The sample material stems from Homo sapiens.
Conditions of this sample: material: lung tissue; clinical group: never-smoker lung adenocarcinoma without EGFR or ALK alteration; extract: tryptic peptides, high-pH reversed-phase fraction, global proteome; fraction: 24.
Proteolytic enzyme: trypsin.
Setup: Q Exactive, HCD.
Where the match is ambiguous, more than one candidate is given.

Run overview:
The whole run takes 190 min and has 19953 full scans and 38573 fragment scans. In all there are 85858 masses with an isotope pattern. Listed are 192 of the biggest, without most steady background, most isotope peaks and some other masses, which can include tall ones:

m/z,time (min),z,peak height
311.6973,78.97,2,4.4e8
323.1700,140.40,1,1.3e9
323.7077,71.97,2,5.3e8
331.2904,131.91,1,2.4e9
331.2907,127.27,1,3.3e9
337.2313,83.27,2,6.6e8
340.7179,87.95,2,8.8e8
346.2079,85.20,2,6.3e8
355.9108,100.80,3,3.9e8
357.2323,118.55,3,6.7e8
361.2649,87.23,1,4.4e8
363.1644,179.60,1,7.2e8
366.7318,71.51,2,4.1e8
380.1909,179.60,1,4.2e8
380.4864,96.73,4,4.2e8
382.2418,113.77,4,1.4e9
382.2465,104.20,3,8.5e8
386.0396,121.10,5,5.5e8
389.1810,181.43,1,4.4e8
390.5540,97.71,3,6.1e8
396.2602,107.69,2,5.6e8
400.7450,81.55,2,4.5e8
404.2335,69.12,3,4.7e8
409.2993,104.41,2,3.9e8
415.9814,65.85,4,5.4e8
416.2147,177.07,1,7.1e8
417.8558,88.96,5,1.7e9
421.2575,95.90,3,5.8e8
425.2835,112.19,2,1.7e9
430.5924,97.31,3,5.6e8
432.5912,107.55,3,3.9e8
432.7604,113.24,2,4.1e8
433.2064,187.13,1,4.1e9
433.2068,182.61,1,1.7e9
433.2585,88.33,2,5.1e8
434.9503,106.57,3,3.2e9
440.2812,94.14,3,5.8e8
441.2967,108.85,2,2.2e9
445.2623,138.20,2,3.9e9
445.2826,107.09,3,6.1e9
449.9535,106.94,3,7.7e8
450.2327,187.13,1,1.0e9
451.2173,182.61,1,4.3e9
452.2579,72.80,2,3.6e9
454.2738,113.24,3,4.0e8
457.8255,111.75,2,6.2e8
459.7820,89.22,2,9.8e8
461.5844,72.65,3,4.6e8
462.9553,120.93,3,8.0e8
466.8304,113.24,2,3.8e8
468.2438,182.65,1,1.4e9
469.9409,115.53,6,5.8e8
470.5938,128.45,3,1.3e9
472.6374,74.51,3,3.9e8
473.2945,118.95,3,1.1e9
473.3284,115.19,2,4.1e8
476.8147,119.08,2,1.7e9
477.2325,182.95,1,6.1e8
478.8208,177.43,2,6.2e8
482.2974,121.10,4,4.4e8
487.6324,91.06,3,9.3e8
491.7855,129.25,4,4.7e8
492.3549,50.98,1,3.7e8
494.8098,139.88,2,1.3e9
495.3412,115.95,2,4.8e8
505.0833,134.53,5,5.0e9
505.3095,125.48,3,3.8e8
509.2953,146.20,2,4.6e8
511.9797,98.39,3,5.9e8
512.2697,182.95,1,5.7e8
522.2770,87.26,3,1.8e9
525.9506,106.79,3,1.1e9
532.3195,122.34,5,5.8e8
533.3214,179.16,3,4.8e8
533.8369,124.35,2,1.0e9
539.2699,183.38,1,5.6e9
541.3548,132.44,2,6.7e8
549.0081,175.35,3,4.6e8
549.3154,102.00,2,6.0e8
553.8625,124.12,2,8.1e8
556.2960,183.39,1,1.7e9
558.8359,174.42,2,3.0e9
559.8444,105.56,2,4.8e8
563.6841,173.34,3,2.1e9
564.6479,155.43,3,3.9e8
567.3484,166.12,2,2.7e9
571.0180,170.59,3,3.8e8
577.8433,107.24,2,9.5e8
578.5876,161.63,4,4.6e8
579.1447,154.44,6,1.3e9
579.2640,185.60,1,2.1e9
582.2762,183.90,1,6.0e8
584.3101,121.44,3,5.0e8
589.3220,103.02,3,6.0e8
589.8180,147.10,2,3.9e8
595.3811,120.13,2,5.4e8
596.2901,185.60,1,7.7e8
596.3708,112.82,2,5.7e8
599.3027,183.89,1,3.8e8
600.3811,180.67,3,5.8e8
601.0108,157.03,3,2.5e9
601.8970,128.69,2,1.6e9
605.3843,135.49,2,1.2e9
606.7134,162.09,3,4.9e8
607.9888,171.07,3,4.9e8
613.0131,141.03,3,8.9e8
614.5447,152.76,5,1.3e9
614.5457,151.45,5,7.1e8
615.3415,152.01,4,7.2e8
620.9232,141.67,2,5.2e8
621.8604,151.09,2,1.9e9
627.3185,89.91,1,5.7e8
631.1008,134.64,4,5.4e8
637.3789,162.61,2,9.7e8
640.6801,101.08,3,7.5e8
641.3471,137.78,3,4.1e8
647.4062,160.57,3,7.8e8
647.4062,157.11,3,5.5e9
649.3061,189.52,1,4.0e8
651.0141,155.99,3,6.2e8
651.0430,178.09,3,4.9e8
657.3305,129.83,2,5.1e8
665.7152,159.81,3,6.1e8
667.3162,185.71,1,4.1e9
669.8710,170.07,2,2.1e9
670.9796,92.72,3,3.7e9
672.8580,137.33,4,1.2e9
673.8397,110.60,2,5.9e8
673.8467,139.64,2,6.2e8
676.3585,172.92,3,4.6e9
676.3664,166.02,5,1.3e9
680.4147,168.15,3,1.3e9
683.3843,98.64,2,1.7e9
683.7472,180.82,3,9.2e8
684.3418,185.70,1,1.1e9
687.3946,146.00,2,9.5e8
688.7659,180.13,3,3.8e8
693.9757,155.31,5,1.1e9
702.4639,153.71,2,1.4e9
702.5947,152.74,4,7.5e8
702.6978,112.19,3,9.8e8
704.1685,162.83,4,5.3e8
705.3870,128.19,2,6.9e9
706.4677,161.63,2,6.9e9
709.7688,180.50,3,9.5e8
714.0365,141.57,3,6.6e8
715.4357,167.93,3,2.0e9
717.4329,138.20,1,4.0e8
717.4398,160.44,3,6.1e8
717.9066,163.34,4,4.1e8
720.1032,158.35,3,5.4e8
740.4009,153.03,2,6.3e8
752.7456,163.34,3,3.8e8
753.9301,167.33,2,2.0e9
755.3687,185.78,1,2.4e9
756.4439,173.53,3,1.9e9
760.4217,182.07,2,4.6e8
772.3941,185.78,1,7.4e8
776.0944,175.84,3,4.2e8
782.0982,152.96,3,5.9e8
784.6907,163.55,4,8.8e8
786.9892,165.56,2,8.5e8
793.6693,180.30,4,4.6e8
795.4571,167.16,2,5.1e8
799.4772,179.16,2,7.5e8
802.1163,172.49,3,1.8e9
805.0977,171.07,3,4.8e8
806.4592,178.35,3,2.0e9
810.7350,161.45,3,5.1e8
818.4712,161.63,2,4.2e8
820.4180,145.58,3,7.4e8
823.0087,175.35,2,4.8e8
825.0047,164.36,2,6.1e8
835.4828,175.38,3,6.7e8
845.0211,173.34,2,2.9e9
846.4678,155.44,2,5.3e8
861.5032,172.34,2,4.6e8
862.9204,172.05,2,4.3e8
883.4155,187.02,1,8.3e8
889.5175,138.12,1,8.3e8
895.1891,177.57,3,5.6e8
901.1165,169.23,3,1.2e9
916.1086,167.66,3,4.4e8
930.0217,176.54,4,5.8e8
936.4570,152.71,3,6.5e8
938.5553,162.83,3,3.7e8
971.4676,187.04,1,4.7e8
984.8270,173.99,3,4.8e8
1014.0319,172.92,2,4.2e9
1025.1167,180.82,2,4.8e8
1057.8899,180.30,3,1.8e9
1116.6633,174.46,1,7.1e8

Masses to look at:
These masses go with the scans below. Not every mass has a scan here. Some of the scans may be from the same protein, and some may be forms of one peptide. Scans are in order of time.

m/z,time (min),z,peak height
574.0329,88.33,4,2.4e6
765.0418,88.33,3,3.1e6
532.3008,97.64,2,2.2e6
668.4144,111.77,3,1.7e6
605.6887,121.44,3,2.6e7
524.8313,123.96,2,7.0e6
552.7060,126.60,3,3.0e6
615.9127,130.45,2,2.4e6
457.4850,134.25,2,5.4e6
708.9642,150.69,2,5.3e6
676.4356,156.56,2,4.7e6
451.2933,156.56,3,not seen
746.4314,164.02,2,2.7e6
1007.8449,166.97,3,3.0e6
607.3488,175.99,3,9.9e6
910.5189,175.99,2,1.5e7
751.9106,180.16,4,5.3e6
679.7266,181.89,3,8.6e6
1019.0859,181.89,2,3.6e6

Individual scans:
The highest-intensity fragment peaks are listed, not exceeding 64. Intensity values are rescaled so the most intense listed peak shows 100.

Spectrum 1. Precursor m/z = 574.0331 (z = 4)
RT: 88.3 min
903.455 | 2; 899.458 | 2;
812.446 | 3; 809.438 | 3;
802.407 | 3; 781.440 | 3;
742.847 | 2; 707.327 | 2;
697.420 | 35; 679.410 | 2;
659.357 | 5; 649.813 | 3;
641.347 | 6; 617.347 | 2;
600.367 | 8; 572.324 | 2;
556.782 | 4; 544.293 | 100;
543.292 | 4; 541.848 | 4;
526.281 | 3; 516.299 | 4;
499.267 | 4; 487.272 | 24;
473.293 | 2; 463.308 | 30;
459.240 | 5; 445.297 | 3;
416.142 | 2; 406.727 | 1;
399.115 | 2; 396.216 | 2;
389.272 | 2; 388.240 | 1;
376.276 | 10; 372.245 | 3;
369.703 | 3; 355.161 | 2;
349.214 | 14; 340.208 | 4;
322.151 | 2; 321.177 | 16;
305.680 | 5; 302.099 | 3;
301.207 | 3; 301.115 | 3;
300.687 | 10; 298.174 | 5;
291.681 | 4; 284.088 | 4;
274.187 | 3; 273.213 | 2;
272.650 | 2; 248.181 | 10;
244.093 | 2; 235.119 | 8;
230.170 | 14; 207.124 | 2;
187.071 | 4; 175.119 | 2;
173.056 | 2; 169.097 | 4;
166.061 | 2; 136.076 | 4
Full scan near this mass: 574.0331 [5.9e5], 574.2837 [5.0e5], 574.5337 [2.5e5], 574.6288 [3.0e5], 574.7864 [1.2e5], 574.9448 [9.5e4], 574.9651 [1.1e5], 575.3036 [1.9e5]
Best candidate: (+229.16)-AADGPPAADGEDGQDPHSK(+229.16) (near certain, 99%)
Explained peaks: 169.10 is internal PA | 173.06 is internal DG | 187.07 is internal AD | 207.12 is internal PH-CO | 230.17 is intact tag | 235.12 is internal PH | 244.09 is internal QD | 273.21 is a1 | 284.09 is internal DGE-H2O | 291.68 is y3-H2O(2+) | 300.69 is y3(2+) | 301.12 is internal DGQ | 301.21 is b1 | 302.10 is internal DGE | 322.15 is internal PHS | 340.21 is y4-H2O(2+) | 349.21 is y4(2+) | 355.16 is internal PAAD | 372.25 is b2 | 376.28 is y1 | 406.73 is y5(2+) | 416.14 is internal DGQD | 445.30 is y2-H2O | 463.31 is y2 | 487.27 is b3 | 499.27 is y7(2+) | 516.30 is a4 | 526.28 is b4-H2O | 544.29 is b4 | 556.78 is y8(2+) | 600.37 is y3 | 641.35 is b5 | 649.81 is y10(2+) | 679.41 is y4-H2O | 697.42 is y4 | 707.33 is y11(2+) | 742.85 is y12(2+) | 781.44 is a7 | 809.44 is b7 | 812.45 is y5

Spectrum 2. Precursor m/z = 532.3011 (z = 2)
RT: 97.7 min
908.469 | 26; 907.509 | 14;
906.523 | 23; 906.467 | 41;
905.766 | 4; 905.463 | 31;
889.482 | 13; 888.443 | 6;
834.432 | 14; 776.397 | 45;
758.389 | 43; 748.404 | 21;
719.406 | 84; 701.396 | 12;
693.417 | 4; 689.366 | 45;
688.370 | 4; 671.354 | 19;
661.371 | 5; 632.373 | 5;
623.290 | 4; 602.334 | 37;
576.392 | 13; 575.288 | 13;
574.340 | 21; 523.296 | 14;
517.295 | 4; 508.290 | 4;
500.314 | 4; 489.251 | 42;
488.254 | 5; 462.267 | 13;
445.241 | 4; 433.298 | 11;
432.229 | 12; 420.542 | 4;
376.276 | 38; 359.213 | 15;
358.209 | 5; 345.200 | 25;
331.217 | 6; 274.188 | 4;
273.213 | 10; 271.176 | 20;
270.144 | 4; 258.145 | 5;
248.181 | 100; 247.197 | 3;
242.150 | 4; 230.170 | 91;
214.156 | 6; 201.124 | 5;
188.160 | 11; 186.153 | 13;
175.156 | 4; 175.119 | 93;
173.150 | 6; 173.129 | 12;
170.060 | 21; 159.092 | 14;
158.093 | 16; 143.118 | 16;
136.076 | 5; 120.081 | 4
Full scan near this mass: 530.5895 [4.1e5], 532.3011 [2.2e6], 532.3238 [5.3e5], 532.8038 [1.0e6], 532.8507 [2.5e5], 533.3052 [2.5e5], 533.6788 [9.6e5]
Best candidate: (+229.16)-DSGISSIR (near certain, 99%)
Explained peaks: 158.09 is y1-NH3 | 173.13 is internal IS-CO | 175.12 is y1 | 201.12 is internal IS | 230.17 is intact tag | 258.15 is internal SGI | 271.18 is y2-NH3 | 345.20 is b1 | 358.21 is y3-NH3 | 432.23 is b2 | 445.24 is y4-NH3 | 462.27 is y4 | 489.25 is b3 | 523.30 is precursor-H2O(2+) | 574.34 is a4 | 602.33 is b4 | 632.37 is y6 | 661.37 is a5 | 671.35 is b5-H2O | 689.37 is b5 | 701.40 is y7-H2O | 719.41 is y7 | 748.40 is a6 | 758.39 is b6-H2O | 776.40 is b6 | 889.48 is b7

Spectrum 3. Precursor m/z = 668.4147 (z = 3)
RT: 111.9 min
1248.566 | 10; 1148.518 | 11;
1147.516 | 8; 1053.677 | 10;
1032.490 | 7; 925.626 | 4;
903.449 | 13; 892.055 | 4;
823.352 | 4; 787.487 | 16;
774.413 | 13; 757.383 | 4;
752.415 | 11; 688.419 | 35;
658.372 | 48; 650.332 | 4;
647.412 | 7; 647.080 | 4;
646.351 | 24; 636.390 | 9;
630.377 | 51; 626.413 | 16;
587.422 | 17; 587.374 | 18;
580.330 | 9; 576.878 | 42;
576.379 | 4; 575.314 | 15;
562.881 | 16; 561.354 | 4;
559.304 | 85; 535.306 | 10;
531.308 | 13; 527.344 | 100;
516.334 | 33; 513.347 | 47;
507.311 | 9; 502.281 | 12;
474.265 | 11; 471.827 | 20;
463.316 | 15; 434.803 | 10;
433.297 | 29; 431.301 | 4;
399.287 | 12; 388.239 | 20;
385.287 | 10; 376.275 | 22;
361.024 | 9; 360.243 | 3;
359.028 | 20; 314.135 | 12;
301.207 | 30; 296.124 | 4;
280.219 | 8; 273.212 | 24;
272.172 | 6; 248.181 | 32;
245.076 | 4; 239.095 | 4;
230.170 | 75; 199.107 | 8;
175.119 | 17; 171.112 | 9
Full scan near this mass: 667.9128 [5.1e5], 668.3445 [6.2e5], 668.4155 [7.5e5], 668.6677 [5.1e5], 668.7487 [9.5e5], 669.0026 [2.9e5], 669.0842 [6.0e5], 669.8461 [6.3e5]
Best candidate: (+229.16)-K(+229.16)PIAGQVVTAM(+15.99)GK(+229.16) (near certain, 99%)
Explained peaks: 230.17 is intact tag | 376.28 is y1 | 399.29 is b3(2+) | 433.30 is y2 | 434.80 is b4(2+) | 463.32 is b5(2+) | 516.33 is y3-CH4SO | 527.34 is b6(2+) | 576.88 is b7(2+) | 580.33 is y3 | 587.37 is y4-CH4SO | 587.42 is b1 | 626.41 is b8(2+) | 647.08 is precursor-CH4SO(3+) | 647.41 is precursor-CH4SO(3+) M+1 | 688.42 is y5-CH4SO | 752.42 is y5 | 787.49 is y6-CH4SO | 925.63 is b5 | 1053.68 is b6

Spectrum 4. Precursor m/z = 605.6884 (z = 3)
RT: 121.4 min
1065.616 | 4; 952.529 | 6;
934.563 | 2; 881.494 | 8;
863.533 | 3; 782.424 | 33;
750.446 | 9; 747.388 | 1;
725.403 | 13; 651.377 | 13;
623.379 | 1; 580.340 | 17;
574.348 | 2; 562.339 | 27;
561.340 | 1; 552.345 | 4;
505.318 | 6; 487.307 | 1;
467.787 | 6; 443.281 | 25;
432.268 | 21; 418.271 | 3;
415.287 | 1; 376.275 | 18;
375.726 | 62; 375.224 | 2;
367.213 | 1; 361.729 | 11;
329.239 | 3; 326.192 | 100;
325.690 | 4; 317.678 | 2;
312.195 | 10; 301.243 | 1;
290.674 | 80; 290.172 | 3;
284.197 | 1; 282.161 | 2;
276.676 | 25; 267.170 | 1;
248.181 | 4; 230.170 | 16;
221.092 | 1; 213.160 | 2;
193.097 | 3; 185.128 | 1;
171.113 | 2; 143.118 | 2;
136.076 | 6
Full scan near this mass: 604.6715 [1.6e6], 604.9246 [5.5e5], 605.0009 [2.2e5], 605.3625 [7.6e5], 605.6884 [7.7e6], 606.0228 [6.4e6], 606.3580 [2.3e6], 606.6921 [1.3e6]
Best candidate: (+229.16)-VNHAVLAVGYGEK(+229.16) (near certain, 99%)
Explained peaks: 136.08 is imm(Y) | 143.12 is internal AV-CO | 171.11 is internal AV | 185.13 is internal LA | 193.10 is internal GY-CO | 213.16 is internal VL | 221.09 is internal GY | 230.17 is intact tag | 282.16 is b3-NH3(2+) | 284.20 is internal AVL | 290.67 is b3(2+) | 301.24 is a1 | 317.68 is b4-NH3(2+) | 326.19 is b4(2+) | 329.24 is b1 | 367.21 is b5-NH3(2+) | 375.73 is b5(2+) | 376.28 is y1 | 415.29 is a2 | 432.27 is b6(2+) | 443.28 is b2 | 467.79 is b7(2+) | 487.31 is y2-H2O | 505.32 is y2 | 552.35 is a3 | 562.34 is y3 | 580.34 is b3 | 623.38 is a4 | 651.38 is b4 | 725.40 is y4 | 750.45 is b5 | 782.42 is y5 | 863.53 is b6 | 881.49 is y6 | 934.56 is b7 | 952.53 is y7 | 1065.62 is y8

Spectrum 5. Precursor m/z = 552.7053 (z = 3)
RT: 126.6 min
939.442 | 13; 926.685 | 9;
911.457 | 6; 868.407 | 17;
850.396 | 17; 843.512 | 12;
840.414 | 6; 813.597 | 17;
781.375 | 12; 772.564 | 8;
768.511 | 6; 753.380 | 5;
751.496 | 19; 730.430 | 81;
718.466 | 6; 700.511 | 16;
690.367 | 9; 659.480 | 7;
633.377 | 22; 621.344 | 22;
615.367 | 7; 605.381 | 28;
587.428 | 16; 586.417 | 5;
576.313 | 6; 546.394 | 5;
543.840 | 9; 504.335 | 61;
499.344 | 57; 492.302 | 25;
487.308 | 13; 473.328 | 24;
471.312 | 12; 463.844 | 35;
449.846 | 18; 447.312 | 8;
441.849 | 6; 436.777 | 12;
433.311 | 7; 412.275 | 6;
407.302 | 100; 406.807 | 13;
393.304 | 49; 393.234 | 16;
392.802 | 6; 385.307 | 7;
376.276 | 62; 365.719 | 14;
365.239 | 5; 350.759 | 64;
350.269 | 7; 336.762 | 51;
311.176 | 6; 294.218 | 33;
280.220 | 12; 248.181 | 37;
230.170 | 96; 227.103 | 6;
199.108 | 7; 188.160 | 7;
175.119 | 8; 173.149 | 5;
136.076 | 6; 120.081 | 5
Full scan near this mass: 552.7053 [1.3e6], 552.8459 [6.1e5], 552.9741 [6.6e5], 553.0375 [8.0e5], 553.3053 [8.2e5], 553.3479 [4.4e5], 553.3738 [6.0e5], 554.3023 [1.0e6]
Best candidate: (+229.16)-K(+229.16)IILPEGAK(+229.16) (near certain, 99%)
Explained peaks: 199.11 is internal PE-CO | 227.10 is internal PE | 230.17 is intact tag | 294.22 is b1(2+) | 350.76 is b2(2+) | 365.72 is y5(2+) | 376.28 is y1 | 407.30 is b3(2+) | 447.31 is y2 | 463.84 is b4(2+) | 487.31 is y3-NH3 | 504.34 is y3 | 587.43 is b1 | 615.37 is y4-H2O | 633.38 is y4 | 700.51 is b2 | 730.43 is y5 | 813.60 is b3 | 843.51 is y6 | 926.69 is b4

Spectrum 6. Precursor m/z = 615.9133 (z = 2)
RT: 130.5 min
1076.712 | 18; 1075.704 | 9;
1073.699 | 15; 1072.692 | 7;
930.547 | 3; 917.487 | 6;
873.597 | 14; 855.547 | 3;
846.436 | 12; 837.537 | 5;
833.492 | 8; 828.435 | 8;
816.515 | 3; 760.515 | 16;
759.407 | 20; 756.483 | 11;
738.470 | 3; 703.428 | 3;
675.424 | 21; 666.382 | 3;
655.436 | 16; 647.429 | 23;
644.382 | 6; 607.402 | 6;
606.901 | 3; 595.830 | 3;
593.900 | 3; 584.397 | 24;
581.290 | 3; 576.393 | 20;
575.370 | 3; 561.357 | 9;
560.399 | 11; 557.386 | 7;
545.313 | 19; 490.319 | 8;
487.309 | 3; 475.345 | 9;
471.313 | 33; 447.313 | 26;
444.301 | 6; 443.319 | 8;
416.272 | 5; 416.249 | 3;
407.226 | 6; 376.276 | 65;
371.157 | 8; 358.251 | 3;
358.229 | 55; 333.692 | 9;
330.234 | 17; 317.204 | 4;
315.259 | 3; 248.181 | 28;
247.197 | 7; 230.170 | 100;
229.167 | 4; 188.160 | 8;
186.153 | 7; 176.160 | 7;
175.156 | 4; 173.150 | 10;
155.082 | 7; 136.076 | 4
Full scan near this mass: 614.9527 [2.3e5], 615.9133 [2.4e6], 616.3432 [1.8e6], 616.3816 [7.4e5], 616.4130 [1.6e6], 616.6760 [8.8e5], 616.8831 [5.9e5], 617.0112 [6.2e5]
Best candidate: (+229.16)-QILATVK(+229.16) (likely, 80%); else (+229.16)-QIIATVK(+229.16) (long shot, 15%)
Leucine and isoleucine cannot be told apart here.
Explained peaks for the leading candidate: 230.17 is intact tag | 330.23 is a1 | 358.23 is b1 | 376.28 is y1 | 443.32 is a2 | 471.31 is b2 | 475.35 is y2 | 576.39 is y3 | 584.40 is b3 | 607.40 is precursor-NH3(2+) | 647.43 is y4 | 655.44 is b4 | 738.47 is b5-H2O | 756.48 is b5 | 760.52 is y5 | 837.54 is b6-H2O | 855.55 is b6 | 873.60 is y6

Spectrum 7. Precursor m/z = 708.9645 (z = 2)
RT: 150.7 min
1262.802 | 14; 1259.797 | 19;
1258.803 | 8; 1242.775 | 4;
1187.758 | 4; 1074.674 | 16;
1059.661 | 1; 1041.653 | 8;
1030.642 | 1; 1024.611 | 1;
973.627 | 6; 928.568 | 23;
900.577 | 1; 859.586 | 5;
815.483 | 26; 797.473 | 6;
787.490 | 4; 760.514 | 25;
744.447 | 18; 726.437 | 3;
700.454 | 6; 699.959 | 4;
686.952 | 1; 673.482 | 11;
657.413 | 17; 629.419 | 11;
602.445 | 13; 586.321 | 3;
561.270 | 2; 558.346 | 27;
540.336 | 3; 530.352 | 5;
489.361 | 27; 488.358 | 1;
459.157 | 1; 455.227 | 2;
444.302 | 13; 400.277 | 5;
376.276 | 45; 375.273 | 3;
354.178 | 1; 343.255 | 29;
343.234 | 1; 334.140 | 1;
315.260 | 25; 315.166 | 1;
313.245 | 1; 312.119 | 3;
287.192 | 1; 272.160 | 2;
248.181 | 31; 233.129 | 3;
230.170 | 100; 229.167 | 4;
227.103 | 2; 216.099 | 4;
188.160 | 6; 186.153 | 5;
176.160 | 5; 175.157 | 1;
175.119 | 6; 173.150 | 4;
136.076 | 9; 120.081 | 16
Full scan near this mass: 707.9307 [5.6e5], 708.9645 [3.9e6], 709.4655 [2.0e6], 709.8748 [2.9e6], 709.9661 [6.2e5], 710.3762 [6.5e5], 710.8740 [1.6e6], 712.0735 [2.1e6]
Best candidate: (+229.16)-ITNVSAIIK(+229.16) (near certain, 99%)
Explained peaks: 216.10 is internal TN | 230.17 is intact tag | 272.16 is internal SAI | 315.17 is internal TNV | 315.26 is a1 | 343.26 is b1 | 376.28 is y1 | 444.30 is b2 | 489.36 is y2 | 530.35 is a3 | 540.34 is b3-H2O | 558.35 is b3 | 602.45 is y3 | 629.42 is a4 | 657.41 is b4 | 673.48 is y4 | 699.96 is precursor-H2O(2+) | 700.45 is precursor-NH3(2+) | 726.44 is b5-H2O | 744.45 is b5 | 760.51 is y5 | 787.49 is a6 | 797.47 is b6-H2O | 815.48 is b6 | 859.59 is y6 | 900.58 is a7 | 928.57 is b7 | 973.63 is y7 | 1041.65 is b8 | 1074.67 is y8

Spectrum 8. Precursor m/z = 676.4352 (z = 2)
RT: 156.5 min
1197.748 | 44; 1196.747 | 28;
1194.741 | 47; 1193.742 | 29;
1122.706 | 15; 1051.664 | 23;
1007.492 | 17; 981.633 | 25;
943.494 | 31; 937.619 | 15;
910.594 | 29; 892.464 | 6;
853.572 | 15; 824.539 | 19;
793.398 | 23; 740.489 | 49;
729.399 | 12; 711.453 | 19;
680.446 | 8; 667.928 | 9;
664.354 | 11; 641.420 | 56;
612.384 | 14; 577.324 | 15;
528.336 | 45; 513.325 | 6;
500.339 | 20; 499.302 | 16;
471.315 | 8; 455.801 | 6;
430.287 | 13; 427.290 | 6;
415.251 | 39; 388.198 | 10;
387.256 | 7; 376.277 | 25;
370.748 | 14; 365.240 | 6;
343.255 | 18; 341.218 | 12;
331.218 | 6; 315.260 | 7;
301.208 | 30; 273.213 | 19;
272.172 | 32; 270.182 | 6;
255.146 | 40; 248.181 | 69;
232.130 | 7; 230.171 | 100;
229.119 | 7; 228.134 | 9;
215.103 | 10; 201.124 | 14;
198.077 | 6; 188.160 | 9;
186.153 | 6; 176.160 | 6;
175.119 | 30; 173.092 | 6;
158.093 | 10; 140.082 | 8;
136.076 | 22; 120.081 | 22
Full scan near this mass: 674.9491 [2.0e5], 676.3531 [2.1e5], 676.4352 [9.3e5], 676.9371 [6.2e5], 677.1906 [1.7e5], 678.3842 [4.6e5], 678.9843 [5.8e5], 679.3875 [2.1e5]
Best candidate: (+229.16)-ANLIVLGAVPR (near certain, 99%)
Explained peaks: 158.09 is y1-NH3 | 175.12 is y1 | 228.13 is internal NL | 230.17 is intact tag | 255.15 is y2-NH3 | 270.18 is internal VLG | 272.17 is y2 | 273.21 is a1 | 301.21 is b1 | 341.22 is internal NLI | 387.26 is a2 | 415.25 is b2 | 499.30 is y5 | 500.34 is a3 | 528.34 is b3 | 612.38 is y6 | 641.42 is b4 | 667.93 is precursor-NH3(2+) | 711.45 is y7 | 740.49 is b5 | 824.54 is y8 | 853.57 is b6 | 910.59 is b7 | 937.62 is y9 | 981.63 is b8 | 1051.66 is y10

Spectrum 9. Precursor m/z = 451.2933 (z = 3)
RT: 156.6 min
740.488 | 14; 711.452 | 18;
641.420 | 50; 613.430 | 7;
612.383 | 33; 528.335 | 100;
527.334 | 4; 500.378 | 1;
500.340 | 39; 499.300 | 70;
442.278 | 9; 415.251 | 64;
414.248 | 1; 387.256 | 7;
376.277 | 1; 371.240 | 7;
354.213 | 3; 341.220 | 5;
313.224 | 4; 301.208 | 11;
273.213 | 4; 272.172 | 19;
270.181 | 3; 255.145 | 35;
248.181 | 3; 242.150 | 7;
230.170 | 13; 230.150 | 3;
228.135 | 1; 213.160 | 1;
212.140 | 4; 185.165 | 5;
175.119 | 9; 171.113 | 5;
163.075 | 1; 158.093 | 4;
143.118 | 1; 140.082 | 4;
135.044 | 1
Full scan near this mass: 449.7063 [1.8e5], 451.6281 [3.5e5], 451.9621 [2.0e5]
The same neutral mass as scan 8, at another charge and at about the same time. Shared peaks include scan 8's b3, b4, b5, y1, y2, y5, y6 and y7.
Best candidate: (+229.16)-ANLIVLGAVPR (near certain, 99%)
Explained peaks: 143.12 is internal LG-CO | 158.09 is y1-NH3 | 171.11 is internal LG | 175.12 is y1 | 185.17 is internal IV-CO | 213.16 is internal IV | 228.14 is internal NL | 230.17 is intact tag | 242.15 is internal LGA | 255.15 is y2-NH3 | 270.18 is internal VLG | 272.17 is y2 | 273.21 is a1 | 301.21 is b1 | 341.22 is internal NLI | 354.21 is y3-NH3 | 371.24 is y3 | 387.26 is a2 | 415.25 is b2 | 442.28 is y4 | 499.30 is y5 | 500.34 is a3 | 528.34 is b3 | 612.38 is y6 | 641.42 is b4 | 711.45 is y7 | 740.49 is b5

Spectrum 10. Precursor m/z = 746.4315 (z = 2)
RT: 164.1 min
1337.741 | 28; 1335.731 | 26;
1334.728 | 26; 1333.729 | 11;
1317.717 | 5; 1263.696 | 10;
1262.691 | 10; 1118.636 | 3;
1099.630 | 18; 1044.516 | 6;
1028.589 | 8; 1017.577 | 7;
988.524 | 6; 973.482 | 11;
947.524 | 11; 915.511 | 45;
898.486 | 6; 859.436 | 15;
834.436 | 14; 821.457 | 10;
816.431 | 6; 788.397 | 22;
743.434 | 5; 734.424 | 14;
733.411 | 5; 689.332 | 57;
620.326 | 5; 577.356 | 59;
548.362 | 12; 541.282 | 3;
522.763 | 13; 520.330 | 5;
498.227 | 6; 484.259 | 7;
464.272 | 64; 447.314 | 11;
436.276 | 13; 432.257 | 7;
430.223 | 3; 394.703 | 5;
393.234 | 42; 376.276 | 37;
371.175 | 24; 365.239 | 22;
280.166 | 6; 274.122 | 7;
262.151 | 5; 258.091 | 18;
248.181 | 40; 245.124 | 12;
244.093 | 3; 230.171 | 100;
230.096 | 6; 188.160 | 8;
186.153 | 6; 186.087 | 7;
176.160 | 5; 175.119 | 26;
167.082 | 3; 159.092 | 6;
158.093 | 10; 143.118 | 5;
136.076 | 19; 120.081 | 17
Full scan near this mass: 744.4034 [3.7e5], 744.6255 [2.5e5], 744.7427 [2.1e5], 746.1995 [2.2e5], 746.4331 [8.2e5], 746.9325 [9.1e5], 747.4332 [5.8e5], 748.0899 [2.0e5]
Best candidate: (+229.16)-YAIPC(+57.02)LIGISR (near certain, 99%)
Explained peaks: 136.08 is imm(Y) | 158.09 is y1-NH3 | 175.12 is y1 | 230.17 is intact tag | 245.12 is y2-NH3 | 262.15 is y2 | 365.24 is a1 | 371.18 is internal IPC(+57.02) | 393.23 is b1 | 432.26 is y4 | 436.28 is a2 | 464.27 is b2 | 484.26 is internal IPC(+57.02)L | 541.28 is internal PC(+57.02)LIG | 577.36 is b3 | 816.43 is b5-H2O | 834.44 is b5 | 898.49 is y8-NH3 | 915.51 is y8 | 947.52 is b6 | 1028.59 is y9 | 1099.63 is y10

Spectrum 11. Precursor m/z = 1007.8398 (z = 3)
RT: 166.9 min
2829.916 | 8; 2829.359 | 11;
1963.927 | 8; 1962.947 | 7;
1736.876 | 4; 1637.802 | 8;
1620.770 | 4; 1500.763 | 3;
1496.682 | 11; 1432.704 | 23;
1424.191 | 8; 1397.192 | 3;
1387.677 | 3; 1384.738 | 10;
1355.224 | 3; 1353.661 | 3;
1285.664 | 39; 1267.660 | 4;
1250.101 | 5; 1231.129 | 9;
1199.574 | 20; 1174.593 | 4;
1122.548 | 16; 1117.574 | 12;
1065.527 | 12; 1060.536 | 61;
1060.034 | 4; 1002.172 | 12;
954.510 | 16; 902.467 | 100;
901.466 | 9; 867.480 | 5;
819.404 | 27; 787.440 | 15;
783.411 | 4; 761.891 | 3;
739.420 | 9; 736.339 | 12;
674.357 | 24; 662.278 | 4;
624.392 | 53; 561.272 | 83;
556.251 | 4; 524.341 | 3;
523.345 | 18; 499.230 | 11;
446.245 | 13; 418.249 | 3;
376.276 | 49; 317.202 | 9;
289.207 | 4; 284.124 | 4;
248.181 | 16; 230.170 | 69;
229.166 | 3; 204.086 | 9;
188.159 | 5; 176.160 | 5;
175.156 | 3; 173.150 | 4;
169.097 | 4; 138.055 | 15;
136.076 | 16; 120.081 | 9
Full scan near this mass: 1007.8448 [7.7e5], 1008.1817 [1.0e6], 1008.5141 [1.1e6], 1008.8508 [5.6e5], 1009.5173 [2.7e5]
Best candidate: (+229.16)-SEDLLDYGPFRDVPAYSQDTFK(+229.16) (very likely, 90%)
Explained peaks: 120.08 is imm(F) | 136.08 is imm(Y) | 169.10 is internal PA | 230.17 is intact tag | 289.21 is a1 | 317.20 is b1 | 376.28 is y1 | 418.25 is a2 | 446.25 is b2 | 523.35 is y2 | 561.27 is b3 | 624.39 is y3 | 662.28 is internal PAYSQD | 674.36 is b4 | 739.42 is y4 | 761.89 is b11(2+) | 787.44 is b5 | 819.40 is b12(2+) | 867.48 is y5 | 902.47 is b6 | 954.51 is y6 | 1002.17 is precursor-NH3(3+) | 1060.54 is y16(2+) | 1065.53 is b7 | 1117.57 is y7 | 1122.55 is b8 | 1174.59 is y18(2+) | 1199.57 is b19(2+) | 1231.13 is y19(2+) | 1250.10 is b20(2+) | 1267.66 is y9-H2O | 1285.66 is y9 | 1384.74 is y10 | 1620.77 is b12-NH3 | 1637.80 is b12 | 1736.88 is b13

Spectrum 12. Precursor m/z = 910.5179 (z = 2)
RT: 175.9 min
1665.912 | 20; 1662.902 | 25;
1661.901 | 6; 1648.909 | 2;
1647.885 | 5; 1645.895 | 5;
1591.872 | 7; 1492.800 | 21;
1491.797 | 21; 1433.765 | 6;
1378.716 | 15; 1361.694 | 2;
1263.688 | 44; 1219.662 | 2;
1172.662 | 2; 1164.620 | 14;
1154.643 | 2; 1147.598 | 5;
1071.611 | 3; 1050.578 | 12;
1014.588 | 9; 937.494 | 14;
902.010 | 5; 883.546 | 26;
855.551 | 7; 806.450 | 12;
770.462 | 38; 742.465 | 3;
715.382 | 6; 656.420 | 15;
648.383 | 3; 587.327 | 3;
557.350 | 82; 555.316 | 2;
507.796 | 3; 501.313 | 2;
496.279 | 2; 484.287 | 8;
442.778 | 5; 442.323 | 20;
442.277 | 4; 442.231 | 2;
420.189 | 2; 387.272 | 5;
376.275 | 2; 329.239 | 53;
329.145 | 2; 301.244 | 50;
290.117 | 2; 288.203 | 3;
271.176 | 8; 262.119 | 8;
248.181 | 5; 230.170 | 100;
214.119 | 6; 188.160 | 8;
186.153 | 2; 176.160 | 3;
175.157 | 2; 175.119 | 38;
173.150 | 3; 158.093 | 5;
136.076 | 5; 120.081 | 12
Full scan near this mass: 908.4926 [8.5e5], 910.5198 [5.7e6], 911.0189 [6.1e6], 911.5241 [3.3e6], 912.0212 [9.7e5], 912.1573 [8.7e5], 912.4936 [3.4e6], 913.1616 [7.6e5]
Best candidate: (+229.16)-VLDVNLMGTFNVIR (near certain, 99%)
Explained peaks: 120.08 is imm(F) | 158.09 is y1-NH3 | 175.12 is y1 | 214.12 is internal VN | 230.17 is intact tag | 262.12 is internal FN | 271.18 is y2-NH3 | 288.20 is y2 | 290.12 is internal MGT | 301.24 is a1 | 329.15 is internal DVN | 329.24 is b1 | 387.27 is y3 | 420.19 is internal GTFN | 442.23 is internal LDVN | 442.32 is b2 | 484.29 is y4-NH3 | 501.31 is y4 | 557.35 is b3 | 648.38 is y5 | 656.42 is b4 | 742.47 is a5 | 770.46 is b5 | 806.45 is y7 | 855.55 is a6 | 883.55 is b6 | 902.01 is precursor-NH3(2+) | 937.49 is y8 | 1014.59 is b7 | 1050.58 is y9 | 1071.61 is b8 | 1147.60 is y10-NH3 | 1154.64 is b9-H2O | 1164.62 is y10 | 1172.66 is b9 | 1263.69 is y11 | 1361.69 is y12-NH3 | 1378.72 is y12 | 1433.77 is b11 | 1491.80 is y13 | 1492.80 is y13 M+1

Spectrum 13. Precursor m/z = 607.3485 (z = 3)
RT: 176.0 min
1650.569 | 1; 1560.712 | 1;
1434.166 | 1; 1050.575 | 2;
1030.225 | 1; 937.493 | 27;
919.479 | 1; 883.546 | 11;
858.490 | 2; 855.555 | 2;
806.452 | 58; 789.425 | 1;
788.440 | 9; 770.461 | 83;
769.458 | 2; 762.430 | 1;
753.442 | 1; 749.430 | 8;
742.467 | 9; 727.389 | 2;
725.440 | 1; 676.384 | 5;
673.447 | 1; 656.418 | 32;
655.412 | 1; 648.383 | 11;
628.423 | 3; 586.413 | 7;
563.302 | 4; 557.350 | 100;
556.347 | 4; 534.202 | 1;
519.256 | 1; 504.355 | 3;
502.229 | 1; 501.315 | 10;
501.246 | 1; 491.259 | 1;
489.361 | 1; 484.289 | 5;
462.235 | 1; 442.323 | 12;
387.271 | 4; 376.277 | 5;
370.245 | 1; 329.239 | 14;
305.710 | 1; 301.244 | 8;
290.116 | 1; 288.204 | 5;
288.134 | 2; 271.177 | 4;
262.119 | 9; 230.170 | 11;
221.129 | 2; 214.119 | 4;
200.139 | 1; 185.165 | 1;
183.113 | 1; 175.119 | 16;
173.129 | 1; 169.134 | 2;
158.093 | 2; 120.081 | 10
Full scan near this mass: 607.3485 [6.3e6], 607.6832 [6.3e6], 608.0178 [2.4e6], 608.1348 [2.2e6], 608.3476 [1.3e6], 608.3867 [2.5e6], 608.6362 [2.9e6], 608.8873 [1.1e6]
Same neutral mass as scan 12, at another charge and at about the same time. Recurring here: that scan's y1, y2, y3, y4, y5, y7, y8 and y9.
Best candidate: (+229.16)-VLDVNLMGTFNVIR (near certain, 99%)
Explained peaks: 120.08 is imm(F) | 158.09 is y1-NH3 | 175.12 is y1 | 214.12 is internal VN | 230.17 is intact tag | 262.12 is internal FN | 271.18 is y2-NH3 | 288.20 is y2 | 290.12 is internal MGT | 301.24 is a1 | 329.24 is b1 | 370.25 is y3-NH3 | 387.27 is y3 | 442.32 is b2 | 462.24 is internal TFNV | 484.29 is y4-NH3 | 501.32 is y4 | 557.35 is b3 | 628.42 is a4 | 648.38 is y5 | 656.42 is b4 | 742.47 is a5 | 749.43 is y6 | 753.44 is b5-NH3 | 770.46 is b5 | 788.44 is y7-H2O | 789.43 is y7-NH3 | 806.45 is y7 | 855.56 is a6 | 883.55 is b6 | 919.48 is y8-H2O | 937.49 is y8 | 1050.58 is y9

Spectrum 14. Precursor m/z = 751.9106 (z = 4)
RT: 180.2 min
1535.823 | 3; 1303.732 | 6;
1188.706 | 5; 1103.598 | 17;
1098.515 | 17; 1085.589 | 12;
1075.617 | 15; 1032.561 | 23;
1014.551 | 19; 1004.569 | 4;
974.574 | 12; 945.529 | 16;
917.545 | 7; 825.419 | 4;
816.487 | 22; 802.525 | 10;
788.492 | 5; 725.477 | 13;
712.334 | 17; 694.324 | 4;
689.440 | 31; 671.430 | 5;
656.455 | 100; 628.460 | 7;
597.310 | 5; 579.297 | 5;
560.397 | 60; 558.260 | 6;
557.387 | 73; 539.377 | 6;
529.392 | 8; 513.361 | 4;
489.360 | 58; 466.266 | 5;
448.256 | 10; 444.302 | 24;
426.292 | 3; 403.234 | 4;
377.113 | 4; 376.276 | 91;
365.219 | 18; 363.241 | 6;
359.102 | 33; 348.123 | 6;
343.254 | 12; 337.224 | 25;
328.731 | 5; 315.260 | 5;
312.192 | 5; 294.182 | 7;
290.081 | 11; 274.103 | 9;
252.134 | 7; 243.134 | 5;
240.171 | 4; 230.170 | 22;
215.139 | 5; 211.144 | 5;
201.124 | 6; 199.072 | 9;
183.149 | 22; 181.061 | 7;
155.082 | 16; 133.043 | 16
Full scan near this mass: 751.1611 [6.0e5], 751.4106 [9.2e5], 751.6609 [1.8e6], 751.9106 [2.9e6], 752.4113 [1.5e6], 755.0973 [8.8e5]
Best candidate: (+229.16)-LTLVC(+57.02)ESAPGPITMDLTGDLEALK(+229.16) picked at isotope +2 (near certain, 99%)
Explained peaks: 133.04 is imm(C(cam)) | 155.08 is internal PG | 183.15 is internal PI-CO | 211.14 is internal PI | 215.14 is internal TL | 230.17 is intact tag | 243.13 is internal LE | 252.13 is internal PGP | 274.10 is internal TGD | 290.08 is internal C(+57.02)E | 294.18 is internal PIT-H2O | 312.19 is internal PIT | 315.26 is a1 | 343.25 is b1 | 348.12 is internal TMD | 359.10 is internal C(+57.02)ES-H2O | 365.22 is internal PGPI | 376.28 is y1 | 377.11 is internal C(+57.02)ES | 426.29 is b2-H2O | 444.30 is b2 | 466.27 is internal PGPIT | 489.36 is y2 | 529.39 is a3 | 539.38 is b3-H2O | 557.39 is b3 | 558.26 is internal PITMD | 560.40 is y3 | 597.31 is internal PGPITM | 628.46 is a4 | 656.46 is b4 | 671.43 is y4-H2O | 689.44 is y4 | 788.49 is a5 | 802.53 is y5 | 816.49 is b5 | 917.55 is y6 | 945.53 is b6 | 974.57 is y7 | 1004.57 is a7 | 1014.55 is b7-H2O | 1032.56 is b7 | 1075.62 is y8 | 1085.59 is b8-H2O | 1103.60 is b8 | 1188.71 is y9 | 1303.73 is y10 | 1535.82 is y12

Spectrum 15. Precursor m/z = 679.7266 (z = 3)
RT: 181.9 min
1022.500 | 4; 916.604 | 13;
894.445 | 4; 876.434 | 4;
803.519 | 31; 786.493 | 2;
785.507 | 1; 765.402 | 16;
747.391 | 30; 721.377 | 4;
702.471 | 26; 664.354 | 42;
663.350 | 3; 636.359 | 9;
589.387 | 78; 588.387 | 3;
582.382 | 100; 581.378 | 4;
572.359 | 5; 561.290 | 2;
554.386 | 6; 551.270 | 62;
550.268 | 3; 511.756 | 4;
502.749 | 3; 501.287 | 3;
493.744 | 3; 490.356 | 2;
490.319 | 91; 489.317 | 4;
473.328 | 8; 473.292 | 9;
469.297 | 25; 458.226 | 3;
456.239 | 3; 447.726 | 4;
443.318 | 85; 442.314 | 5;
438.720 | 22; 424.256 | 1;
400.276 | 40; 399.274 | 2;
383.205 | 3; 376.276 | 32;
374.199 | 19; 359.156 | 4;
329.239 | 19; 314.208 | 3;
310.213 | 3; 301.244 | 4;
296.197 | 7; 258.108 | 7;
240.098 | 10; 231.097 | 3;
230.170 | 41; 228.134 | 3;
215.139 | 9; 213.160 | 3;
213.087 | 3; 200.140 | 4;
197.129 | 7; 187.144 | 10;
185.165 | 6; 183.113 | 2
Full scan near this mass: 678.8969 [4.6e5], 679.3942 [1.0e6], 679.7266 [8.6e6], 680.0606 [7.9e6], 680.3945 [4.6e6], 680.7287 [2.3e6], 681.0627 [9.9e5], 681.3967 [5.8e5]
Best candidate: (+229.16)-VAC(+47.98)ITEQVLTLVNK(+229.16) (very likely, 90%)
Explained peaks: 185.17 is internal VL-CO | 187.14 is internal IT-CO | 197.13 is internal IT-H2O | 200.14 is internal QV-CO | 213.09 is internal TE-H2O | 213.16 is internal VL | 215.14 is internal IT | 228.13 is internal QV | 230.17 is intact tag | 231.10 is internal TE | 240.10 is internal EQ-H2O | 258.11 is internal EQ | 296.20 is internal VLT-H2O | 301.24 is a1 | 314.21 is internal VLT | 329.24 is b1 | 359.16 is internal TEQ | 376.28 is y1 | 400.28 is b2 | 458.23 is internal TEQV | 473.29 is y2-NH3 | 490.32 is y2 | 551.27 is b3 | 589.39 is y3 | 636.36 is a4 | 664.35 is b4 | 702.47 is y4 | 747.39 is b5-H2O | 765.40 is b5 | 785.51 is y5-H2O | 786.49 is y5-NH3 | 803.52 is y5 | 876.43 is b6-H2O | 894.45 is b6 | 916.60 is y6 | 1022.50 is b7

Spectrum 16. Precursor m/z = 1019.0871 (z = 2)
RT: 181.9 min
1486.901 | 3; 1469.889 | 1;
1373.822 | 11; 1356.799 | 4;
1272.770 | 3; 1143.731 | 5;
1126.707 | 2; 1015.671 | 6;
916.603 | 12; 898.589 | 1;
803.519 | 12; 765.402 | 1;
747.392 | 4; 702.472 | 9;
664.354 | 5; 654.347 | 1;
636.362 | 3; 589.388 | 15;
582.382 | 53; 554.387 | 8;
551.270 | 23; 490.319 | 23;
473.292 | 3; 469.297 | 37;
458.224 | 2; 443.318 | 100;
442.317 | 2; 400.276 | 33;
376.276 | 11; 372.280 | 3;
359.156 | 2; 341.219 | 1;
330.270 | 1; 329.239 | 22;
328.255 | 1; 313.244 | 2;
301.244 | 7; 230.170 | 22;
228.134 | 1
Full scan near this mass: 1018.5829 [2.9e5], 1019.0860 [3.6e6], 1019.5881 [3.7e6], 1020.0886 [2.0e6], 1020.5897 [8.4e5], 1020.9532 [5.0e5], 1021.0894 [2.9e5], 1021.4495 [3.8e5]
Same neutral mass as scan 15, in a different charge state and at about the same time. The peaks in common include that scan's b4, b5, y1, y2, y3, y4, y5 and y6.
Best candidate: (+229.16)-VAC(+47.98)ITEQVLTLVNK(+229.16) (very likely, 90%)
Explained peaks: 228.13 is internal QV | 230.17 is intact tag | 301.24 is a1 | 329.24 is b1 | 341.22 is internal QVL | 359.16 is internal TEQ | 372.28 is a2 | 376.28 is y1 | 400.28 is b2 | 458.22 is internal TEQV | 473.29 is y2-NH3 | 490.32 is y2 | 551.27 is b3 | 589.39 is y3 | 636.36 is a4 | 664.35 is b4 | 702.47 is y4 | 747.39 is b5-H2O | 765.40 is b5 | 803.52 is y5 | 898.59 is y6-H2O | 916.60 is y6 | 1015.67 is y7 | 1126.71 is y8-NH3 | 1143.73 is y8 | 1272.77 is y9 | 1356.80 is y10-NH3 | 1373.82 is y10 | 1469.89 is y11-NH3 | 1486.90 is y11

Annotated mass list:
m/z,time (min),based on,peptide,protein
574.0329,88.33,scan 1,(+229.16)-AADGPPAADGEDGQDPHSK(+229.16),TXNDC5
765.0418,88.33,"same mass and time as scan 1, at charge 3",(+229.16)-AADGPPAADGEDGQDPHSK(+229.16),TXNDC5
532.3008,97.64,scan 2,(+229.16)-DSGISSIR,RPN1
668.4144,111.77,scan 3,(+229.16)-K(+229.16)PIAGQVVTAM(+15.99)GK(+229.16),PXN
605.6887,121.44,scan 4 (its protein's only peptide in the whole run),(+229.16)-VNHAVLAVGYGEK(+229.16),CTSH (rests on one peptide)
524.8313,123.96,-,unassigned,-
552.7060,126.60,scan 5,(+229.16)-K(+229.16)IILPEGAK(+229.16),RPN1
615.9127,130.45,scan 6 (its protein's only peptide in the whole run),(+229.16)-QILATVK(+229.16) (I or L uncertain),MFN1 (or a close relative) (rests on one peptide)
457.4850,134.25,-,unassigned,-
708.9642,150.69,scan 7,(+229.16)-ITNVSAIIK(+229.16),PI4KA
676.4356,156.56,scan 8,(+229.16)-ANLIVLGAVPR,ARMC8
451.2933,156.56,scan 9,(+229.16)-ANLIVLGAVPR,ARMC8
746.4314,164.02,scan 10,(+229.16)-YAIPC(+57.02)LIGISR,PI4KA
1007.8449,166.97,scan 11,(+229.16)-SEDLLDYGPFRDVPAYSQDTFK(+229.16),RPN1
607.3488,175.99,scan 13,(+229.16)-VLDVNLMGTFNVIR,HSD17B10
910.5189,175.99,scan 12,(+229.16)-VLDVNLMGTFNVIR,HSD17B10
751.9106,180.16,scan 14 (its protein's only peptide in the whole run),(+229.16)-LTLVC(+57.02)ESAPGPITMDLTGDLEALK(+229.16) picked at isotope +2,ARHGDIB (rests on one peptide)
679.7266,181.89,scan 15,(+229.16)-VAC(+47.98)ITEQVLTLVNK(+229.16),RPN1
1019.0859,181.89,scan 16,(+229.16)-VAC(+47.98)ITEQVLTLVNK(+229.16),RPN1

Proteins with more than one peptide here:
- Scans 2, 5, 11, 15 and 16: 4 peptides of Dolichyl-diphosphooligosaccharide--protein glycosyltransferase subunit 1 (RPN1, P04843). These scans cover residues 194-215, 271-278, 371-379 and 475-488 of its 607 residues.
- Scans 7 and 10: 2 peptides of Phosphatidylinositol 4-kinase alpha (PI4KA, P42356). These scans cover residues 182-192 and 1741-1749 of its 2102 residues.